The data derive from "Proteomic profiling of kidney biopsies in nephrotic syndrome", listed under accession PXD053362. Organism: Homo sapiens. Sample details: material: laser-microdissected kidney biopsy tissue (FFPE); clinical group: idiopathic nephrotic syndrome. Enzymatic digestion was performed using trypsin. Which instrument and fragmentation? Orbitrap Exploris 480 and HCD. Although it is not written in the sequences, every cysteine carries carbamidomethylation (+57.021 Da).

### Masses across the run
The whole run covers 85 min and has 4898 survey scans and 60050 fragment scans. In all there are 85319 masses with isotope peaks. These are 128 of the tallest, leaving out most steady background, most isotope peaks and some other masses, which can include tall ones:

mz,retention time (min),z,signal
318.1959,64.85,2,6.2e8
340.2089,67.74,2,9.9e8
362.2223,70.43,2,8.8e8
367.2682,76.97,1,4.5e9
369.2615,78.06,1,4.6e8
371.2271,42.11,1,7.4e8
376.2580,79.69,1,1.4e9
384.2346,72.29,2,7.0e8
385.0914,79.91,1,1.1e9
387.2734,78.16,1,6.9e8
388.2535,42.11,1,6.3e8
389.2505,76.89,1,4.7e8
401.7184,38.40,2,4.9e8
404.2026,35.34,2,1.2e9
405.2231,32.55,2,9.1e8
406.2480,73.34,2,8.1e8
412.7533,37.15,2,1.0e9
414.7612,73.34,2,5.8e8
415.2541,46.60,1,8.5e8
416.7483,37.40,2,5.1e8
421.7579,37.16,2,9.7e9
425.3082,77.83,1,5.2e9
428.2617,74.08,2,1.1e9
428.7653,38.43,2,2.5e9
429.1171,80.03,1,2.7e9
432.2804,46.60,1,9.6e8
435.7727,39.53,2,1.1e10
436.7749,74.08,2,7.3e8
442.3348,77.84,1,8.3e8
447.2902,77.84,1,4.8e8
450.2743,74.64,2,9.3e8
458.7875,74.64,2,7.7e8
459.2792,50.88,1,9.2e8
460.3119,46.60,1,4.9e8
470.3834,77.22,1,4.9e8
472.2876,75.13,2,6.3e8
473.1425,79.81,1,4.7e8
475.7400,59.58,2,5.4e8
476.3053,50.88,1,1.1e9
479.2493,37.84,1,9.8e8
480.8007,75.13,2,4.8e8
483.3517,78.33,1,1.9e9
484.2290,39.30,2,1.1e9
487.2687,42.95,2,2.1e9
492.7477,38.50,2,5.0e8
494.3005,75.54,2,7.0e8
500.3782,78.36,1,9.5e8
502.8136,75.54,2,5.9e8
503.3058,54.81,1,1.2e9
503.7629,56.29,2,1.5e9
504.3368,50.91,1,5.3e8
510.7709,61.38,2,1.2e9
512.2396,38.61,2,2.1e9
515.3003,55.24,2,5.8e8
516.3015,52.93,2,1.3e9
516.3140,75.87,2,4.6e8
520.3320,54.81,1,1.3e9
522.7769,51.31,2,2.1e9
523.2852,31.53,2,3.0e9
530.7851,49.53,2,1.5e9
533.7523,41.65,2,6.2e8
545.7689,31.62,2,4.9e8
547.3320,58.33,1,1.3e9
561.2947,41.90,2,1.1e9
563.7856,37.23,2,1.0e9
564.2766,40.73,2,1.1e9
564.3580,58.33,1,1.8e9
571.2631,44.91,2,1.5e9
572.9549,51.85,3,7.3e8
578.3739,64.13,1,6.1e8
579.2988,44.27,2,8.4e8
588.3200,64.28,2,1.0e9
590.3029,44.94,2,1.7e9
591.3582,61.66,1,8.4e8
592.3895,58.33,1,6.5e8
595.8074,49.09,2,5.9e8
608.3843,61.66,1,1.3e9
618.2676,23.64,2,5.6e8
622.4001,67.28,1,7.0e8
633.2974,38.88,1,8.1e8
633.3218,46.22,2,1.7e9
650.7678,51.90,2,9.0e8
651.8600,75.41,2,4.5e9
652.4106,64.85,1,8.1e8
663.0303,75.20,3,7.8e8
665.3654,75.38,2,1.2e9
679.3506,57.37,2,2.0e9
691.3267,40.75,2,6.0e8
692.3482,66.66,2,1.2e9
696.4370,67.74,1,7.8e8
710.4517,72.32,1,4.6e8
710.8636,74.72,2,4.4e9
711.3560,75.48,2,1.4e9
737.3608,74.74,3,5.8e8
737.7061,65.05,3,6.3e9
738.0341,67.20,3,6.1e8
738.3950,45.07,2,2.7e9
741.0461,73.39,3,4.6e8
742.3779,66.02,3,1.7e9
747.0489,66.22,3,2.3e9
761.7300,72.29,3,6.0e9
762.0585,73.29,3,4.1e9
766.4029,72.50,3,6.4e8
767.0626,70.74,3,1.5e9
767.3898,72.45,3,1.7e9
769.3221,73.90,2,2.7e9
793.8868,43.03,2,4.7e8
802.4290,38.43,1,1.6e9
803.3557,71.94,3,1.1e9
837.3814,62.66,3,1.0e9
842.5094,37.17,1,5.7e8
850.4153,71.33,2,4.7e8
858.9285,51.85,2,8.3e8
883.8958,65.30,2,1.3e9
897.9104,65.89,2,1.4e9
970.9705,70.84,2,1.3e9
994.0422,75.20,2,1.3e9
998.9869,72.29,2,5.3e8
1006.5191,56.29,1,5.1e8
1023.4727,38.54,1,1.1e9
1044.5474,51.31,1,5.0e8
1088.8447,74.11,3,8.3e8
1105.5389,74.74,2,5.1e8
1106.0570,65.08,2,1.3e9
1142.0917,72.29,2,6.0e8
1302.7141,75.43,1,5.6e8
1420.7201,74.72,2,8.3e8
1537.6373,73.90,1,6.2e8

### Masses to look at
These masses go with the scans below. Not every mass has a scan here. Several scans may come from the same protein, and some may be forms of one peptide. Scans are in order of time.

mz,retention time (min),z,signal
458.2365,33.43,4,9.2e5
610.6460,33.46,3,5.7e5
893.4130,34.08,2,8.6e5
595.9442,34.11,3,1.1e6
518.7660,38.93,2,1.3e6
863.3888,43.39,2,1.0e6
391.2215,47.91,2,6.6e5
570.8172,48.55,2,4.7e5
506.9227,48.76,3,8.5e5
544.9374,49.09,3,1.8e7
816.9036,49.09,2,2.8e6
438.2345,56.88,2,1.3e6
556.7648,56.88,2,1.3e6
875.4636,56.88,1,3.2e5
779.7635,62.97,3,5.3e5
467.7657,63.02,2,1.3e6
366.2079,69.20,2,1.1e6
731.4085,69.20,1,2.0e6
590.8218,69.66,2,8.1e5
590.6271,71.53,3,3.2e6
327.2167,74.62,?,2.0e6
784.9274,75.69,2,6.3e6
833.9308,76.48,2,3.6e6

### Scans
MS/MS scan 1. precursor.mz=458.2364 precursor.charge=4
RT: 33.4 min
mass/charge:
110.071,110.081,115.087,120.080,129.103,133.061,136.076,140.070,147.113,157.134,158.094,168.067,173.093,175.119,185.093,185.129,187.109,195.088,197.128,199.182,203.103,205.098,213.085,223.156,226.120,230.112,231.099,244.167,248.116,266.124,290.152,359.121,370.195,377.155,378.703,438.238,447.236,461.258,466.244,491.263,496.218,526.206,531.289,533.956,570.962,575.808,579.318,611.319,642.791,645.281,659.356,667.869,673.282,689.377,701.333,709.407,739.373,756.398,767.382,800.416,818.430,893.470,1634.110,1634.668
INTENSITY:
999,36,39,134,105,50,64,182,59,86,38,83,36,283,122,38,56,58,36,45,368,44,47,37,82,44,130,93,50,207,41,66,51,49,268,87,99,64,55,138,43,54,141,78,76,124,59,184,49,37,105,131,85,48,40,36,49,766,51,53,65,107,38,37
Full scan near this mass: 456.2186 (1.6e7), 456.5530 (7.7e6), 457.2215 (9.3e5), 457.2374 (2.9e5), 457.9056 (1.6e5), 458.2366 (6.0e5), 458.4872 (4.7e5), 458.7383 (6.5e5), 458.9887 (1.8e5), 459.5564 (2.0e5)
Fragment ions: y1 +R 175.119; y2 +D 290.152; y4 +LQ 531.289; y5 +Q 659.356; y6 +P 756.398; y6^2 378.703; y7 +H 893.470; y7^2 447.236; y10^2 +GTV 575.808; y11^2 +A 611.319; y12^2 +L 667.869; y13^3 +H 491.263; y15^2 +AG 800.416; y15^3 533.956; b2 +TE 231.099; b5 +AGH 496.218; y1-NH3 158.094; y6-NH3 739.373; y6-NH3^2 370.195; y7-H2O^2 438.238; b2-H2O 213.085; a2 203.103; internal LA-CO 157.134; internal LA 185.129; internal GH 195.088; internal PQ 226.120; internal AGH 266.124; imm. H 110.071
Ranked matches:
1. TEAGHLAGTVHPQLQDR: 99%

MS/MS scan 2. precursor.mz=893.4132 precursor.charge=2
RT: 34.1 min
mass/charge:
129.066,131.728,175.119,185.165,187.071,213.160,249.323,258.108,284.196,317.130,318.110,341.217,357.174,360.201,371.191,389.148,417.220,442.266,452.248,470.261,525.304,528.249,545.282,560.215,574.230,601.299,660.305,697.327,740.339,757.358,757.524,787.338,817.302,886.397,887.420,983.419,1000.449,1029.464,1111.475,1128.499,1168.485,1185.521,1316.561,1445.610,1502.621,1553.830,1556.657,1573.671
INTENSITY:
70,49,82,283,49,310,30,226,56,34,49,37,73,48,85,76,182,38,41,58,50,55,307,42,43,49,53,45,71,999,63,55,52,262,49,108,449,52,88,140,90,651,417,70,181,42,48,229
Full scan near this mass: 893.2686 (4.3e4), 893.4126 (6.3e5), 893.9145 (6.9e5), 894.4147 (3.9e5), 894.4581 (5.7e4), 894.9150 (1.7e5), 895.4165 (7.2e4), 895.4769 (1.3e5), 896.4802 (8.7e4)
Fragment ions: y1 +R 175.119; y3 +GQ 360.201; y4 +G 417.220; y5 +Q 545.282; y6 +D 660.305; y7 +P 757.358; y8 +E 886.397; y9 +N 1000.449; y10 +Q 1128.499; y11 +G 1185.521; y12 +M 1316.561; y13 +E 1445.610; y14 +G 1502.621; y15 +A 1573.671; y15^2 787.338; b2 +LV 213.160; b3 +A 284.196; b4 +G 341.217; b5 +E 470.261; b6 +M 601.299; b10 1029.464; y5-NH3 528.249; y7-NH3 740.339; y9-NH3 983.419; y10-NH3 1111.475; y11-NH3 1168.485; y15-NH3 1556.657; b5-H2O 452.248; a2 185.165; a5 442.266; internal AG 129.066; internal GE 187.071; internal AGE 258.108; internal MGQ 317.130; internal GEM 318.110; internal VAGE 357.174; internal AGEM 389.148
Ranked matches:
1. LVAGEMGQNEPDQGGQR: 99%

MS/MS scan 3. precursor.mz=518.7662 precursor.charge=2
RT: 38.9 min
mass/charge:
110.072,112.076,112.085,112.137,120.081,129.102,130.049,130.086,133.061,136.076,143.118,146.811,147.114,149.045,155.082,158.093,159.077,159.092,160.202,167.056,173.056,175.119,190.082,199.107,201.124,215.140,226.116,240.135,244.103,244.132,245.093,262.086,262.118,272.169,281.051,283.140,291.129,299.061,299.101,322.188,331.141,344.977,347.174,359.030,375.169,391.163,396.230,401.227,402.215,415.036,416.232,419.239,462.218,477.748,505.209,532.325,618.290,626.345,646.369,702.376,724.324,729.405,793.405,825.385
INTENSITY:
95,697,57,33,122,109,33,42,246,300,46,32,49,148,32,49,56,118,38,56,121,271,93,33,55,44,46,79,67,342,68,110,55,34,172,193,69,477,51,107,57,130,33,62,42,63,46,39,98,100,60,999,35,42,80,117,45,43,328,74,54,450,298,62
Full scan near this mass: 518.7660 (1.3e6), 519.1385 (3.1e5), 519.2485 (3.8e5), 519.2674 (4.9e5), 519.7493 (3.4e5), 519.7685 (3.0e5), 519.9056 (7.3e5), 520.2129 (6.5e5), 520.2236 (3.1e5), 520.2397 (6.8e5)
Fragment ions: y1 +R 175.119; y2 +F 322.188; y3 +P 419.239; y4 +I 532.325; y5 +N 646.369; y6 +M[Oxidation] 793.405; b2 +[Formyl]-SK 244.132; b3 +M[Oxidation] 391.163; b4 +N 505.209; b5 +I 618.290; y1-NH3 158.093; y3-H2O 401.227; y3-NH3 402.215; y6-CH4SO 729.405; b2-H2O 226.116; b4-H2O^2 244.103; internal M[Oxidation]NI 375.169; imm. F 120.081
Ranked matches:
1. [Formyl]-SKM[Oxidation]NIPFR: 70%
2. SK[Formyl]M[Oxidation]NIPFR: 15%
3. another sequence or form: 15%
Localization is not certain.

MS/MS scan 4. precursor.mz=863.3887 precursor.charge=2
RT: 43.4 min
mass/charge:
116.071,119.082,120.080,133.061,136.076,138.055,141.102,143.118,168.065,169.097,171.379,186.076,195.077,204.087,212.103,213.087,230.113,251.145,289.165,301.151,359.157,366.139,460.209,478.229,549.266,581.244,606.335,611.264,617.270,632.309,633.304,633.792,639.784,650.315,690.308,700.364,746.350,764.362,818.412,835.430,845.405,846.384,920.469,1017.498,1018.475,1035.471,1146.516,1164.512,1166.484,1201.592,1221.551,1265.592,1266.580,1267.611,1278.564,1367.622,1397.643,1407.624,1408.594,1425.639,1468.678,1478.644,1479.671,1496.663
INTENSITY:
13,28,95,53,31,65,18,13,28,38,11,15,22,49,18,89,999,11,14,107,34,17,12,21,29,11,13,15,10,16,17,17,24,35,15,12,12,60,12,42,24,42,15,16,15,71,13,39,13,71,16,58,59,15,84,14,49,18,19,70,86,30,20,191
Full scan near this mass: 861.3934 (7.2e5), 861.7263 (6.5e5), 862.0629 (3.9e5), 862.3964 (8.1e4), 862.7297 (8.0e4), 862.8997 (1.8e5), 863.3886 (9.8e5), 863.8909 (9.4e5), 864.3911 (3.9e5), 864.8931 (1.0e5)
Fragment ions: y2 +NR 289.165; y5 +GFL 606.335; y11 1266.580; y11^2 633.792; y12 +T 1367.622; y13 +E 1496.663; b2 +TQ 230.113; b3 +E 359.157; b4 +T 460.209; y7-CH4SO 818.412; y13-H2O 1478.644; b2-H2O 212.103; b2-NH3 213.087; imm. F 120.080
Ranked matches:
1. TQETPSAQ[Deamidated]M[Oxidation]EGFLNR: 30%
2. TQETP[Oxidation]SAQ[Deamidated]MEGFLNR: 5%
3. another sequence or form: 65%
Localization is not certain.

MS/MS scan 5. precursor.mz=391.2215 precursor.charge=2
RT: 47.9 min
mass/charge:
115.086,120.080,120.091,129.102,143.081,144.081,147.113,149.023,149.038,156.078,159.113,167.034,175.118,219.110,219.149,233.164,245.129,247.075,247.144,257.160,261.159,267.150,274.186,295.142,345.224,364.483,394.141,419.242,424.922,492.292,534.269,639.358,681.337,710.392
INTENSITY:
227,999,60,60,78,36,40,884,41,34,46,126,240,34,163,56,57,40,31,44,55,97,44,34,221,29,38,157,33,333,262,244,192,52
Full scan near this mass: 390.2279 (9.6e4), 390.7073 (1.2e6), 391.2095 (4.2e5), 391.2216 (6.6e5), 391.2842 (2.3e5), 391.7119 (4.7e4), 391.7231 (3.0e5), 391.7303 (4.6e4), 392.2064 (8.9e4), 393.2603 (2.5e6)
Fragment ions: y1 +R 175.118; y2 +V 274.186; y3 +A 345.224; y4 +F 492.292; y5 +F 639.358; y6 +A 710.392; b2 +AA 143.081; y2-NH3 257.160; a2 115.086; internal AF 219.110; internal FF-CO 267.150; internal FF 295.142; imm. F 120.080
Ranked matches:
1. AAFFAVR: 99%

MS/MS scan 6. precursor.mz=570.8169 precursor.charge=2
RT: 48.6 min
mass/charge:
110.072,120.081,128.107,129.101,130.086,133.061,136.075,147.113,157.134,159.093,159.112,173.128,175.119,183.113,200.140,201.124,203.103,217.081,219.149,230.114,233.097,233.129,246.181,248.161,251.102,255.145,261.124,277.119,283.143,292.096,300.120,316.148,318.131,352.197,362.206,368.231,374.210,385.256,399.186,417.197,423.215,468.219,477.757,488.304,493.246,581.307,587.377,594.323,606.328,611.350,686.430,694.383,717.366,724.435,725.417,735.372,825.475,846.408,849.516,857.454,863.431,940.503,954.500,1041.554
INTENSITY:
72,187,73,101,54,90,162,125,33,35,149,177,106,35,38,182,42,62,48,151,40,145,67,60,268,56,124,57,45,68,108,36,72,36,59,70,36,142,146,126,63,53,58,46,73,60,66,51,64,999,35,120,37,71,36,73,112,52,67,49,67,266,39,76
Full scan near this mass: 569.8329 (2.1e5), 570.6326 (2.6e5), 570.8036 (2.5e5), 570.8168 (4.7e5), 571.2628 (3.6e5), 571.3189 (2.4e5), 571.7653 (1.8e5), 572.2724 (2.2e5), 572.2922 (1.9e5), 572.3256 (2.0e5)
Fragment ions: y1 +R 175.119; y3 +PL 385.256; y5 +PE 611.350; y6 +I 724.435; y7 +T 825.475; y8 +D 940.503; y9 +T 1041.554; b2 +VT 201.124; b3 +D 316.148; b4 +T 417.197; y3-NH3 368.231; y5-NH3 594.323; b2-H2O 183.113; b4-H2O 399.186; a2 173.128; internal TD 217.081; internal TDT-H2O 300.120; internal TDT 318.131
Ranked matches:
1. VTDTIPEPLR: 99%

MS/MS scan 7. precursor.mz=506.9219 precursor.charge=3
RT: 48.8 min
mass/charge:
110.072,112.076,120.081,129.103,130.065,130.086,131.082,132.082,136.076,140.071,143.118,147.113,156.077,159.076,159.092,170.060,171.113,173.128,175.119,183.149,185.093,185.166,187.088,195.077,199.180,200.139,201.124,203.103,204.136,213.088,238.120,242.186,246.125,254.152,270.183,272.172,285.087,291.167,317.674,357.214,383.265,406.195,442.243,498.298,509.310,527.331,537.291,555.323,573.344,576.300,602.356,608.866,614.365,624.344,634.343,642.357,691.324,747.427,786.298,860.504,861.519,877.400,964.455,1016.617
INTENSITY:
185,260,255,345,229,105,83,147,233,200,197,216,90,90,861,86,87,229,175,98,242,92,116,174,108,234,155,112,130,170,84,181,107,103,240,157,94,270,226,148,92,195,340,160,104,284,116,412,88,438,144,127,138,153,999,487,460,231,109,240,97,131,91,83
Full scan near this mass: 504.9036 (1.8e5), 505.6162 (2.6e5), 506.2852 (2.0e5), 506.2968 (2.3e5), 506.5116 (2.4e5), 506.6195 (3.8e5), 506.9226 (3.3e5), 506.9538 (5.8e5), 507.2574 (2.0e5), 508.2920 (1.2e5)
Fragment ions: y1 +K 147.113; y2 +G 204.136; y3 +S 291.167; y4 +D 406.195; y6 +GL 576.300; y7 +D 691.324; y8 +W 877.400; y9 +S 964.455; b4 442.243; b5 +I 555.323; b6 +S 642.357; y1-H2O 129.103; y1-NH3 130.086; b6-H2O 624.344; a5 527.331; a6 614.365; imm. W 159.092
Ranked matches:
1. RPTSISWDGLDSGK: 99%

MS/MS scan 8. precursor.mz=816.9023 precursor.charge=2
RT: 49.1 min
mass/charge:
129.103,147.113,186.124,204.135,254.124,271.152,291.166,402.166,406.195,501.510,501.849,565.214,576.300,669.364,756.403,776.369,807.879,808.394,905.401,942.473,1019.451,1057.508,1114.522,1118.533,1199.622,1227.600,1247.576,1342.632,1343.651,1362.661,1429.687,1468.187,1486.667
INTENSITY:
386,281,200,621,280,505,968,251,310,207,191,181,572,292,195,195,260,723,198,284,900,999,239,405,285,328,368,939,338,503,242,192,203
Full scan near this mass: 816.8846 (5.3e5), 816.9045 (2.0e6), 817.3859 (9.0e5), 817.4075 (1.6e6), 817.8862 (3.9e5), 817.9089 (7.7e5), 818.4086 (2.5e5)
Against scan 7, the neutral mass is about 114.05 Da heavier. Shared peaks include scan 7's y1, y2, y3, y4 and y6. Shifted by that mass: that scan's b5 to 669.364 (b6 here), b6 to 756.403 (b7 here).
Fragment ions: y1 +K 147.113; y2 +G 204.135; y3 +S 291.166; y4 +D 406.195; y6 +GL 576.300; y13 1362.661; b2 +NR 271.152; b6 669.364; b7 +S 756.403; b8 +W 942.473; b9 +D 1057.508; b10 +G 1114.522; b11 +L 1227.600; b12 +D 1342.632; b13 +S 1429.687; b14 +G 1486.667; y1-H2O 129.103; y2-H2O 186.124; y12-H2O 1247.576; b2-NH3 254.124; a11 1199.622; parent-NH3^2 808.394
Ranked matches:
1. NRPTSISWDGLDSGK: 99%

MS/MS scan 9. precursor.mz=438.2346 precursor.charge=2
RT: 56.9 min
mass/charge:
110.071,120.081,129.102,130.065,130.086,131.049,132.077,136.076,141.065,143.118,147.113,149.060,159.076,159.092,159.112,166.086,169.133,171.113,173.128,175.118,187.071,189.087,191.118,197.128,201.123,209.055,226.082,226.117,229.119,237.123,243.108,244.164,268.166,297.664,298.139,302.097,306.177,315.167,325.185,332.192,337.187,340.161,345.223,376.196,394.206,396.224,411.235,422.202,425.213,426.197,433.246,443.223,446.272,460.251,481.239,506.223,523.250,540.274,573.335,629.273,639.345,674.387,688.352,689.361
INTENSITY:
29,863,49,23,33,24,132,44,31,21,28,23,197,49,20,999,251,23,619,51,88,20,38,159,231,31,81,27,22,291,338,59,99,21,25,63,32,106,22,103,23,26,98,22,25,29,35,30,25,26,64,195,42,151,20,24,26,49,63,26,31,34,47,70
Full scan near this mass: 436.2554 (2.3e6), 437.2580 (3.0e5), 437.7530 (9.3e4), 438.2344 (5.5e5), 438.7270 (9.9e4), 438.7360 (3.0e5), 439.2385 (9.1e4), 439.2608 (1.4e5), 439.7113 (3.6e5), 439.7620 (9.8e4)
Fragment ions: y1 +F 166.086; y2 +A 237.123; y4 +PV 433.246; b2 +SI 201.123; b3 +N 315.167; b4 +Q 443.223; b5 +P 540.274; b6 +V 639.345; b3-NH3 298.139; b4-H2O 425.213; b4-NH3 426.197; b5-NH3 523.250; a2 173.128; internal VA-CO 143.118; internal PV-CO 169.133; internal VA 171.113; internal PV 197.128; internal QP 226.117; internal NQ 243.108; internal PVA 268.166; internal QPV 325.185; internal NQP 340.161; internal QPVA 396.224; imm. F 120.081
Ranked matches:
1. SINQPVAF: 98%

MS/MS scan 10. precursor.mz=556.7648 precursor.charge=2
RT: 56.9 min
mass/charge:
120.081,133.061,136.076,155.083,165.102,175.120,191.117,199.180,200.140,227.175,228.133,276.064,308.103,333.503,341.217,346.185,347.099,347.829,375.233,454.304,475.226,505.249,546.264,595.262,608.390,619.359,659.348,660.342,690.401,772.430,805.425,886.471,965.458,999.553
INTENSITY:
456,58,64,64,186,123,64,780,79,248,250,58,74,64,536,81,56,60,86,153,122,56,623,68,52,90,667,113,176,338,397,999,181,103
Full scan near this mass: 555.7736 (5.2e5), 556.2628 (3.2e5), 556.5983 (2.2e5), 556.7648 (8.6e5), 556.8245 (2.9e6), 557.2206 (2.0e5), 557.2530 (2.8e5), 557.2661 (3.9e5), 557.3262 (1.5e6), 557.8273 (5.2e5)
Fragment ions: y1 +R 175.120; y3 +SI 375.233; y5 +MI 619.359; y6 +A 690.401; y7 +D 805.425; y8 +C 965.458; b2 +FC 308.103; imm. F 120.081
Ranked matches:
1. FCDAMISIR: 99%

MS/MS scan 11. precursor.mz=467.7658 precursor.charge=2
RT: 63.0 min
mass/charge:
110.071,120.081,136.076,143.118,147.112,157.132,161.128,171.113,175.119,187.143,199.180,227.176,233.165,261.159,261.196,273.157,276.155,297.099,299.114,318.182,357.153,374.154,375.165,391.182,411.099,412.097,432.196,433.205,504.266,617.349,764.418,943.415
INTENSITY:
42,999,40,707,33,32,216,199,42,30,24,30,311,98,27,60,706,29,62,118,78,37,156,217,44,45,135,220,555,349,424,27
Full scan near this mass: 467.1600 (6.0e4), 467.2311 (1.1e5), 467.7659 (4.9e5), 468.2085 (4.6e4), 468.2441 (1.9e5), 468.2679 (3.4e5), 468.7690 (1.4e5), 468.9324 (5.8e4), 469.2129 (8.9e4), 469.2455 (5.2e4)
Fragment ions: y1 +K 147.112; y2 +E 276.155; y3 +D 391.182; y4 +L 504.266; y5 +L 617.349; y6 +F 764.418; b2 +VA 171.113; b3 +F 318.182; y3-NH3 374.154; a2 143.118; internal LL-CO 199.180; internal LL 227.176; internal FL-CO 233.165; internal FL 261.159; imm. F 120.081
Ranked matches:
1. VAFLLDEK: 99%

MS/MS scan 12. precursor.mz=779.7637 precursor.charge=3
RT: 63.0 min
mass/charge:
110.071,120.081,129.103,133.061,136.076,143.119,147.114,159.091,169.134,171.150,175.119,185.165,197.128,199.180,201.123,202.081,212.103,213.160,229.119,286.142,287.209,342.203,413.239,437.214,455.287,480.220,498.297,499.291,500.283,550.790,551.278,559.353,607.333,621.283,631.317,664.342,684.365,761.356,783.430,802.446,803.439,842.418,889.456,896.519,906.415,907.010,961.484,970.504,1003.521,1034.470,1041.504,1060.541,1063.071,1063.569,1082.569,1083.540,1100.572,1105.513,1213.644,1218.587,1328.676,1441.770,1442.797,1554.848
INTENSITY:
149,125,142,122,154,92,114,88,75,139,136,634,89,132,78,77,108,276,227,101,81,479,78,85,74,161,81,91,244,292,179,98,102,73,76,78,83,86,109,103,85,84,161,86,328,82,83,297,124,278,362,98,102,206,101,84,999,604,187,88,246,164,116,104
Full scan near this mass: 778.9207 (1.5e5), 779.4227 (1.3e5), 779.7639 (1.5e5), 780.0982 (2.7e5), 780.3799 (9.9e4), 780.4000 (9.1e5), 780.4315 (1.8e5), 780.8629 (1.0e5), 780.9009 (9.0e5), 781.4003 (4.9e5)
Fragment ions: y1 +K 147.114; y5 559.353; y8 +GGE 802.446; y9 +S 889.456; y10 +N 1003.521; y11 +P 1100.572; y11^2 550.790; y12 +L 1213.644; y12^2 607.333; y13 +D 1328.676; y14 +L 1441.770; y15 +L 1554.848; y22^2 1063.071; b2 +LV 213.160; b8 684.365; b9 +V 783.430; b10 +L 896.519; y1-H2O 129.103; y11-H2O 1082.569; y11-NH3 1083.540; a2 185.165; internal SGG 202.081; internal LLD 342.203; internal LLDL 455.287; y22^2 isotope 1063.569
Ranked matches:
1. LVGQGASAVLLDLPNSGGEAQAK[Methyl]K: 80%
2. another sequence or form: 20%

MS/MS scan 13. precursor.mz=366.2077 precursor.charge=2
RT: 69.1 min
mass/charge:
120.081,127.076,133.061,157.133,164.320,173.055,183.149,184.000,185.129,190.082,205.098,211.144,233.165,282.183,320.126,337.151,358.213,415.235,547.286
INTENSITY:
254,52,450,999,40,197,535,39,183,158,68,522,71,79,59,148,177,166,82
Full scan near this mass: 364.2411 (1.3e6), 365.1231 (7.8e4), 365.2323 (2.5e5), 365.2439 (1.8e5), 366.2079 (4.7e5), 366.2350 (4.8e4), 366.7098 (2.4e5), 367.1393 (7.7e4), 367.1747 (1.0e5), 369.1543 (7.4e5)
Fragment ions: y1 +N 133.061; y2 +G 190.082; y3 +F 337.151; y5 +PL 547.286; b2 +AI 185.129; b3 +P 282.183; y2-NH3 173.055; y3-NH3 320.126; a2 157.133; internal IP-CO 183.149; internal FG 205.098; internal IP 211.144; internal PLF 358.213; internal PLFG 415.235; imm. F 120.081
Ranked matches:
1. AIPLFGN: 99%

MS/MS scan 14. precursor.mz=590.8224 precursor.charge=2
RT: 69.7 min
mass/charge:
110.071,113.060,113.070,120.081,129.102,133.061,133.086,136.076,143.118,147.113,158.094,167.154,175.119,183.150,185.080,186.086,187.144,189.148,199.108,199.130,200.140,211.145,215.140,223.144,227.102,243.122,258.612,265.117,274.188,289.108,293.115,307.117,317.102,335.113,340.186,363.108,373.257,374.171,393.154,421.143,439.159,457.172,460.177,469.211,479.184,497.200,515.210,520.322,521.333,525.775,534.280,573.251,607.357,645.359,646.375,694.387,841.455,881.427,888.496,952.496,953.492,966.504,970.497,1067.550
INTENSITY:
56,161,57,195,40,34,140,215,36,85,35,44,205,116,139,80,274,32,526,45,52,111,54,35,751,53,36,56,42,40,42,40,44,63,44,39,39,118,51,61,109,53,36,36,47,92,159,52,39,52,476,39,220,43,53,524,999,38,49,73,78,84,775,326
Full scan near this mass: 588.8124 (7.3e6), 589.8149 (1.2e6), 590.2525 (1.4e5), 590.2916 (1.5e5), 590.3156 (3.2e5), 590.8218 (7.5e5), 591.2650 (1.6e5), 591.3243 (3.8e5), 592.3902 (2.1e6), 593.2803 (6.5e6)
Fragment ions: y1 +R 175.119; y2 +V 274.188; y3 +V 373.257; y4 +F 520.322; y5 +S 607.357; y6 +S 694.387; y7 +F 841.455; y8 +E 970.497; y9 +P 1067.550; y9^2 534.280; b2 +IP 211.145; b3 +E 340.186; y1-NH3 158.094; y8-H2O 952.496; a2 183.150; internal PE-CO 199.108; internal PE 227.102; internal PEF 374.171; internal FSSF 469.211; imm. F 120.081; y8-H2O isotope 953.492
Ranked matches:
1. IPEFSSFVVR: 99%

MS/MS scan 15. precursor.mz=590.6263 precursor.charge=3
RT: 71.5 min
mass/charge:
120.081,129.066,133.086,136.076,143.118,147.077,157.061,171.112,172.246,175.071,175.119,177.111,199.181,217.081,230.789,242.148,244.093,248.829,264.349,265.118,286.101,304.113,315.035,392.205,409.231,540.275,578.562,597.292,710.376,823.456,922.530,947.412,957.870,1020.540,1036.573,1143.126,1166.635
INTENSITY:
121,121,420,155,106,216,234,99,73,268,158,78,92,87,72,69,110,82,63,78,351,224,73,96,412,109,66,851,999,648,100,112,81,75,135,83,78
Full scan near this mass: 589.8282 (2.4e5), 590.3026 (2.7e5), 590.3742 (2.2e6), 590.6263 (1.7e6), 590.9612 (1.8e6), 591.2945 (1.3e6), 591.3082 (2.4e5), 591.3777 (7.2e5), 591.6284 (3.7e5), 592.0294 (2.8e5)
Fragment ions: y1 +R 175.119; y3 +PH 409.231; y4 +M 540.275; y5 +G 597.292; y6 +L 710.376; y7 +I 823.456; y8 +V 922.530; y9 +N 1036.573; b2 +SS 175.071; b3 +E 304.113; b9 947.412; y3-NH3 392.205; b2-H2O 157.061; b3-H2O 286.101; a2 147.077; internal GI-CO 143.118; internal GI 171.112; internal SE 217.081; internal EN 244.093
Ranked matches:
1. SSEMGIENVILGMPHR: 99%

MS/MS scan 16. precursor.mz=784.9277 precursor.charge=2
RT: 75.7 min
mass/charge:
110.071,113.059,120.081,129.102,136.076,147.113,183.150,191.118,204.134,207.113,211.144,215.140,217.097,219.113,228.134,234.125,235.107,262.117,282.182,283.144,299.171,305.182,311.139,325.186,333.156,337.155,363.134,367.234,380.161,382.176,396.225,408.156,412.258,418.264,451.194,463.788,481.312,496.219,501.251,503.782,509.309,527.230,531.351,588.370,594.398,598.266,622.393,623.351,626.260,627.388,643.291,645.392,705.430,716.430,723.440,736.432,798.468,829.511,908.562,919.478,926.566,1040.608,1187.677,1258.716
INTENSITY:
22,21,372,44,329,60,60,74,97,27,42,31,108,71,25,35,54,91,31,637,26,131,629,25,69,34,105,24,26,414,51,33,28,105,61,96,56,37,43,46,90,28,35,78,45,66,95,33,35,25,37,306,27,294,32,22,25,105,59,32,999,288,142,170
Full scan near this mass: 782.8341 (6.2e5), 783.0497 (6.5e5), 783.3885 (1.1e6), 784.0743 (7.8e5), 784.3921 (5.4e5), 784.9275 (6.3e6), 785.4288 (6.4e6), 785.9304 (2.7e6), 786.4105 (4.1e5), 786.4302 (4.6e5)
Fragment ions: y1 +K 147.113; y2 +G 204.134; y3 +T 305.182; y4 +L 418.264; y5 +L 531.351; y6 +G 588.370; y7 +G 645.392; y8 +A 716.430; y9 +L 829.511; y10 +P 926.566; y10^2 463.788; y11 +N 1040.608; y12 +F 1187.677; y13 +A 1258.716; b2 +FY 311.139; b3 +A 382.176; b5 +FN 643.291; y1-H2O 129.102; y7-H2O 627.388; y10-H2O 908.562; b5-NH3 626.260; a2 283.144; internal PL-CO 183.150; internal AF-CO 191.118; internal YA-CO 207.113; internal PL 211.144; internal LT 215.140; internal AF 219.113; internal GGL 228.134; internal FN-CO 234.125; internal YA 235.107; internal FN 262.117; internal PLA 282.182; internal LAGG 299.171; internal NPL 325.186; internal AFN 333.156; internal NPLA 396.225; internal YAFN 496.219; internal PLAGGL 509.309; imm. F 120.081; imm. Y 136.076
Ranked matches:
1. FYAFNPLAGGLLTGK: 99%

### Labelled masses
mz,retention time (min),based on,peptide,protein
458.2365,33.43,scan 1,TEAGHLAGTVHPQLQDR,ACY3
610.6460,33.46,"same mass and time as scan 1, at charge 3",TEAGHLAGTVHPQLQDR,ACY3
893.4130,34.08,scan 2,LVAGEMGQNEPDQGGQR,HSD17B10
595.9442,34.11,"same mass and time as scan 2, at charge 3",LVAGEMGQNEPDQGGQR,HSD17B10
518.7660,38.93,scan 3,[Formyl]-SKM[Oxidation]NIPFR (site uncertain),PSAT1
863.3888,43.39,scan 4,TQETPSAQ[Deamidated]M[Oxidation]EGFLNR (only a guess),"SPTBN1, if the peptide is right"
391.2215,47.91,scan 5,AAFFAVR,GLDC
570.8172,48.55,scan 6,VTDTIPEPLR,LONP1
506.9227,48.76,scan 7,RPTSISWDGLDSGK,PEBP1
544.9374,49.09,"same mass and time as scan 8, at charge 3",NRPTSISWDGLDSGK,PEBP1
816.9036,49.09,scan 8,NRPTSISWDGLDSGK,PEBP1
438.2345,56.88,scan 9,SINQPVAF,SLIRP
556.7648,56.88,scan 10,FCDAMISIR,GLDC
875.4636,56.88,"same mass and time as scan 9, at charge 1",SINQPVAF,SLIRP
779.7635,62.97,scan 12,LVGQGASAVLLDLPNSGGEAQAK[Methyl]K (uncertain),"HSD17B10, if the peptide is right"
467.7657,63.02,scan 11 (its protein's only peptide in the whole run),VAFLLDEK,NBPF7P (rests on one peptide)
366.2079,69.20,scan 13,AIPLFGN,AKR7A3
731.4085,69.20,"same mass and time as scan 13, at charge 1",AIPLFGN,AKR7A3
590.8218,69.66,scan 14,IPEFSSFVVR,DARS2
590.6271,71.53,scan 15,SSEMGIENVILGMPHR,OGDHL
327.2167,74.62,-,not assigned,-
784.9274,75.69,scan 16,FYAFNPLAGGLLTGK,AKR7A3
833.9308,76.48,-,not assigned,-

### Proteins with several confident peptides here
- Scans 5 and 10: 2 peptides of Glycine dehydrogenase (decarboxylating), mitochondrial (GLDC, P23378). These scans cover residues 331-337 and 919-927 of its 1020 residues.
- Scans 7 and 8: 2 peptides of Phosphatidylethanolamine-binding protein 1 (PEBP1, P30086). These scans cover residues 48-62 of its 187 residues.
- Scans 13 and 16: 2 peptides of Aldo-keto reductase family 7 member A3 (AKR7A3, O95154). These scans cover residues 78-84 and 194-208 of its 331 residues.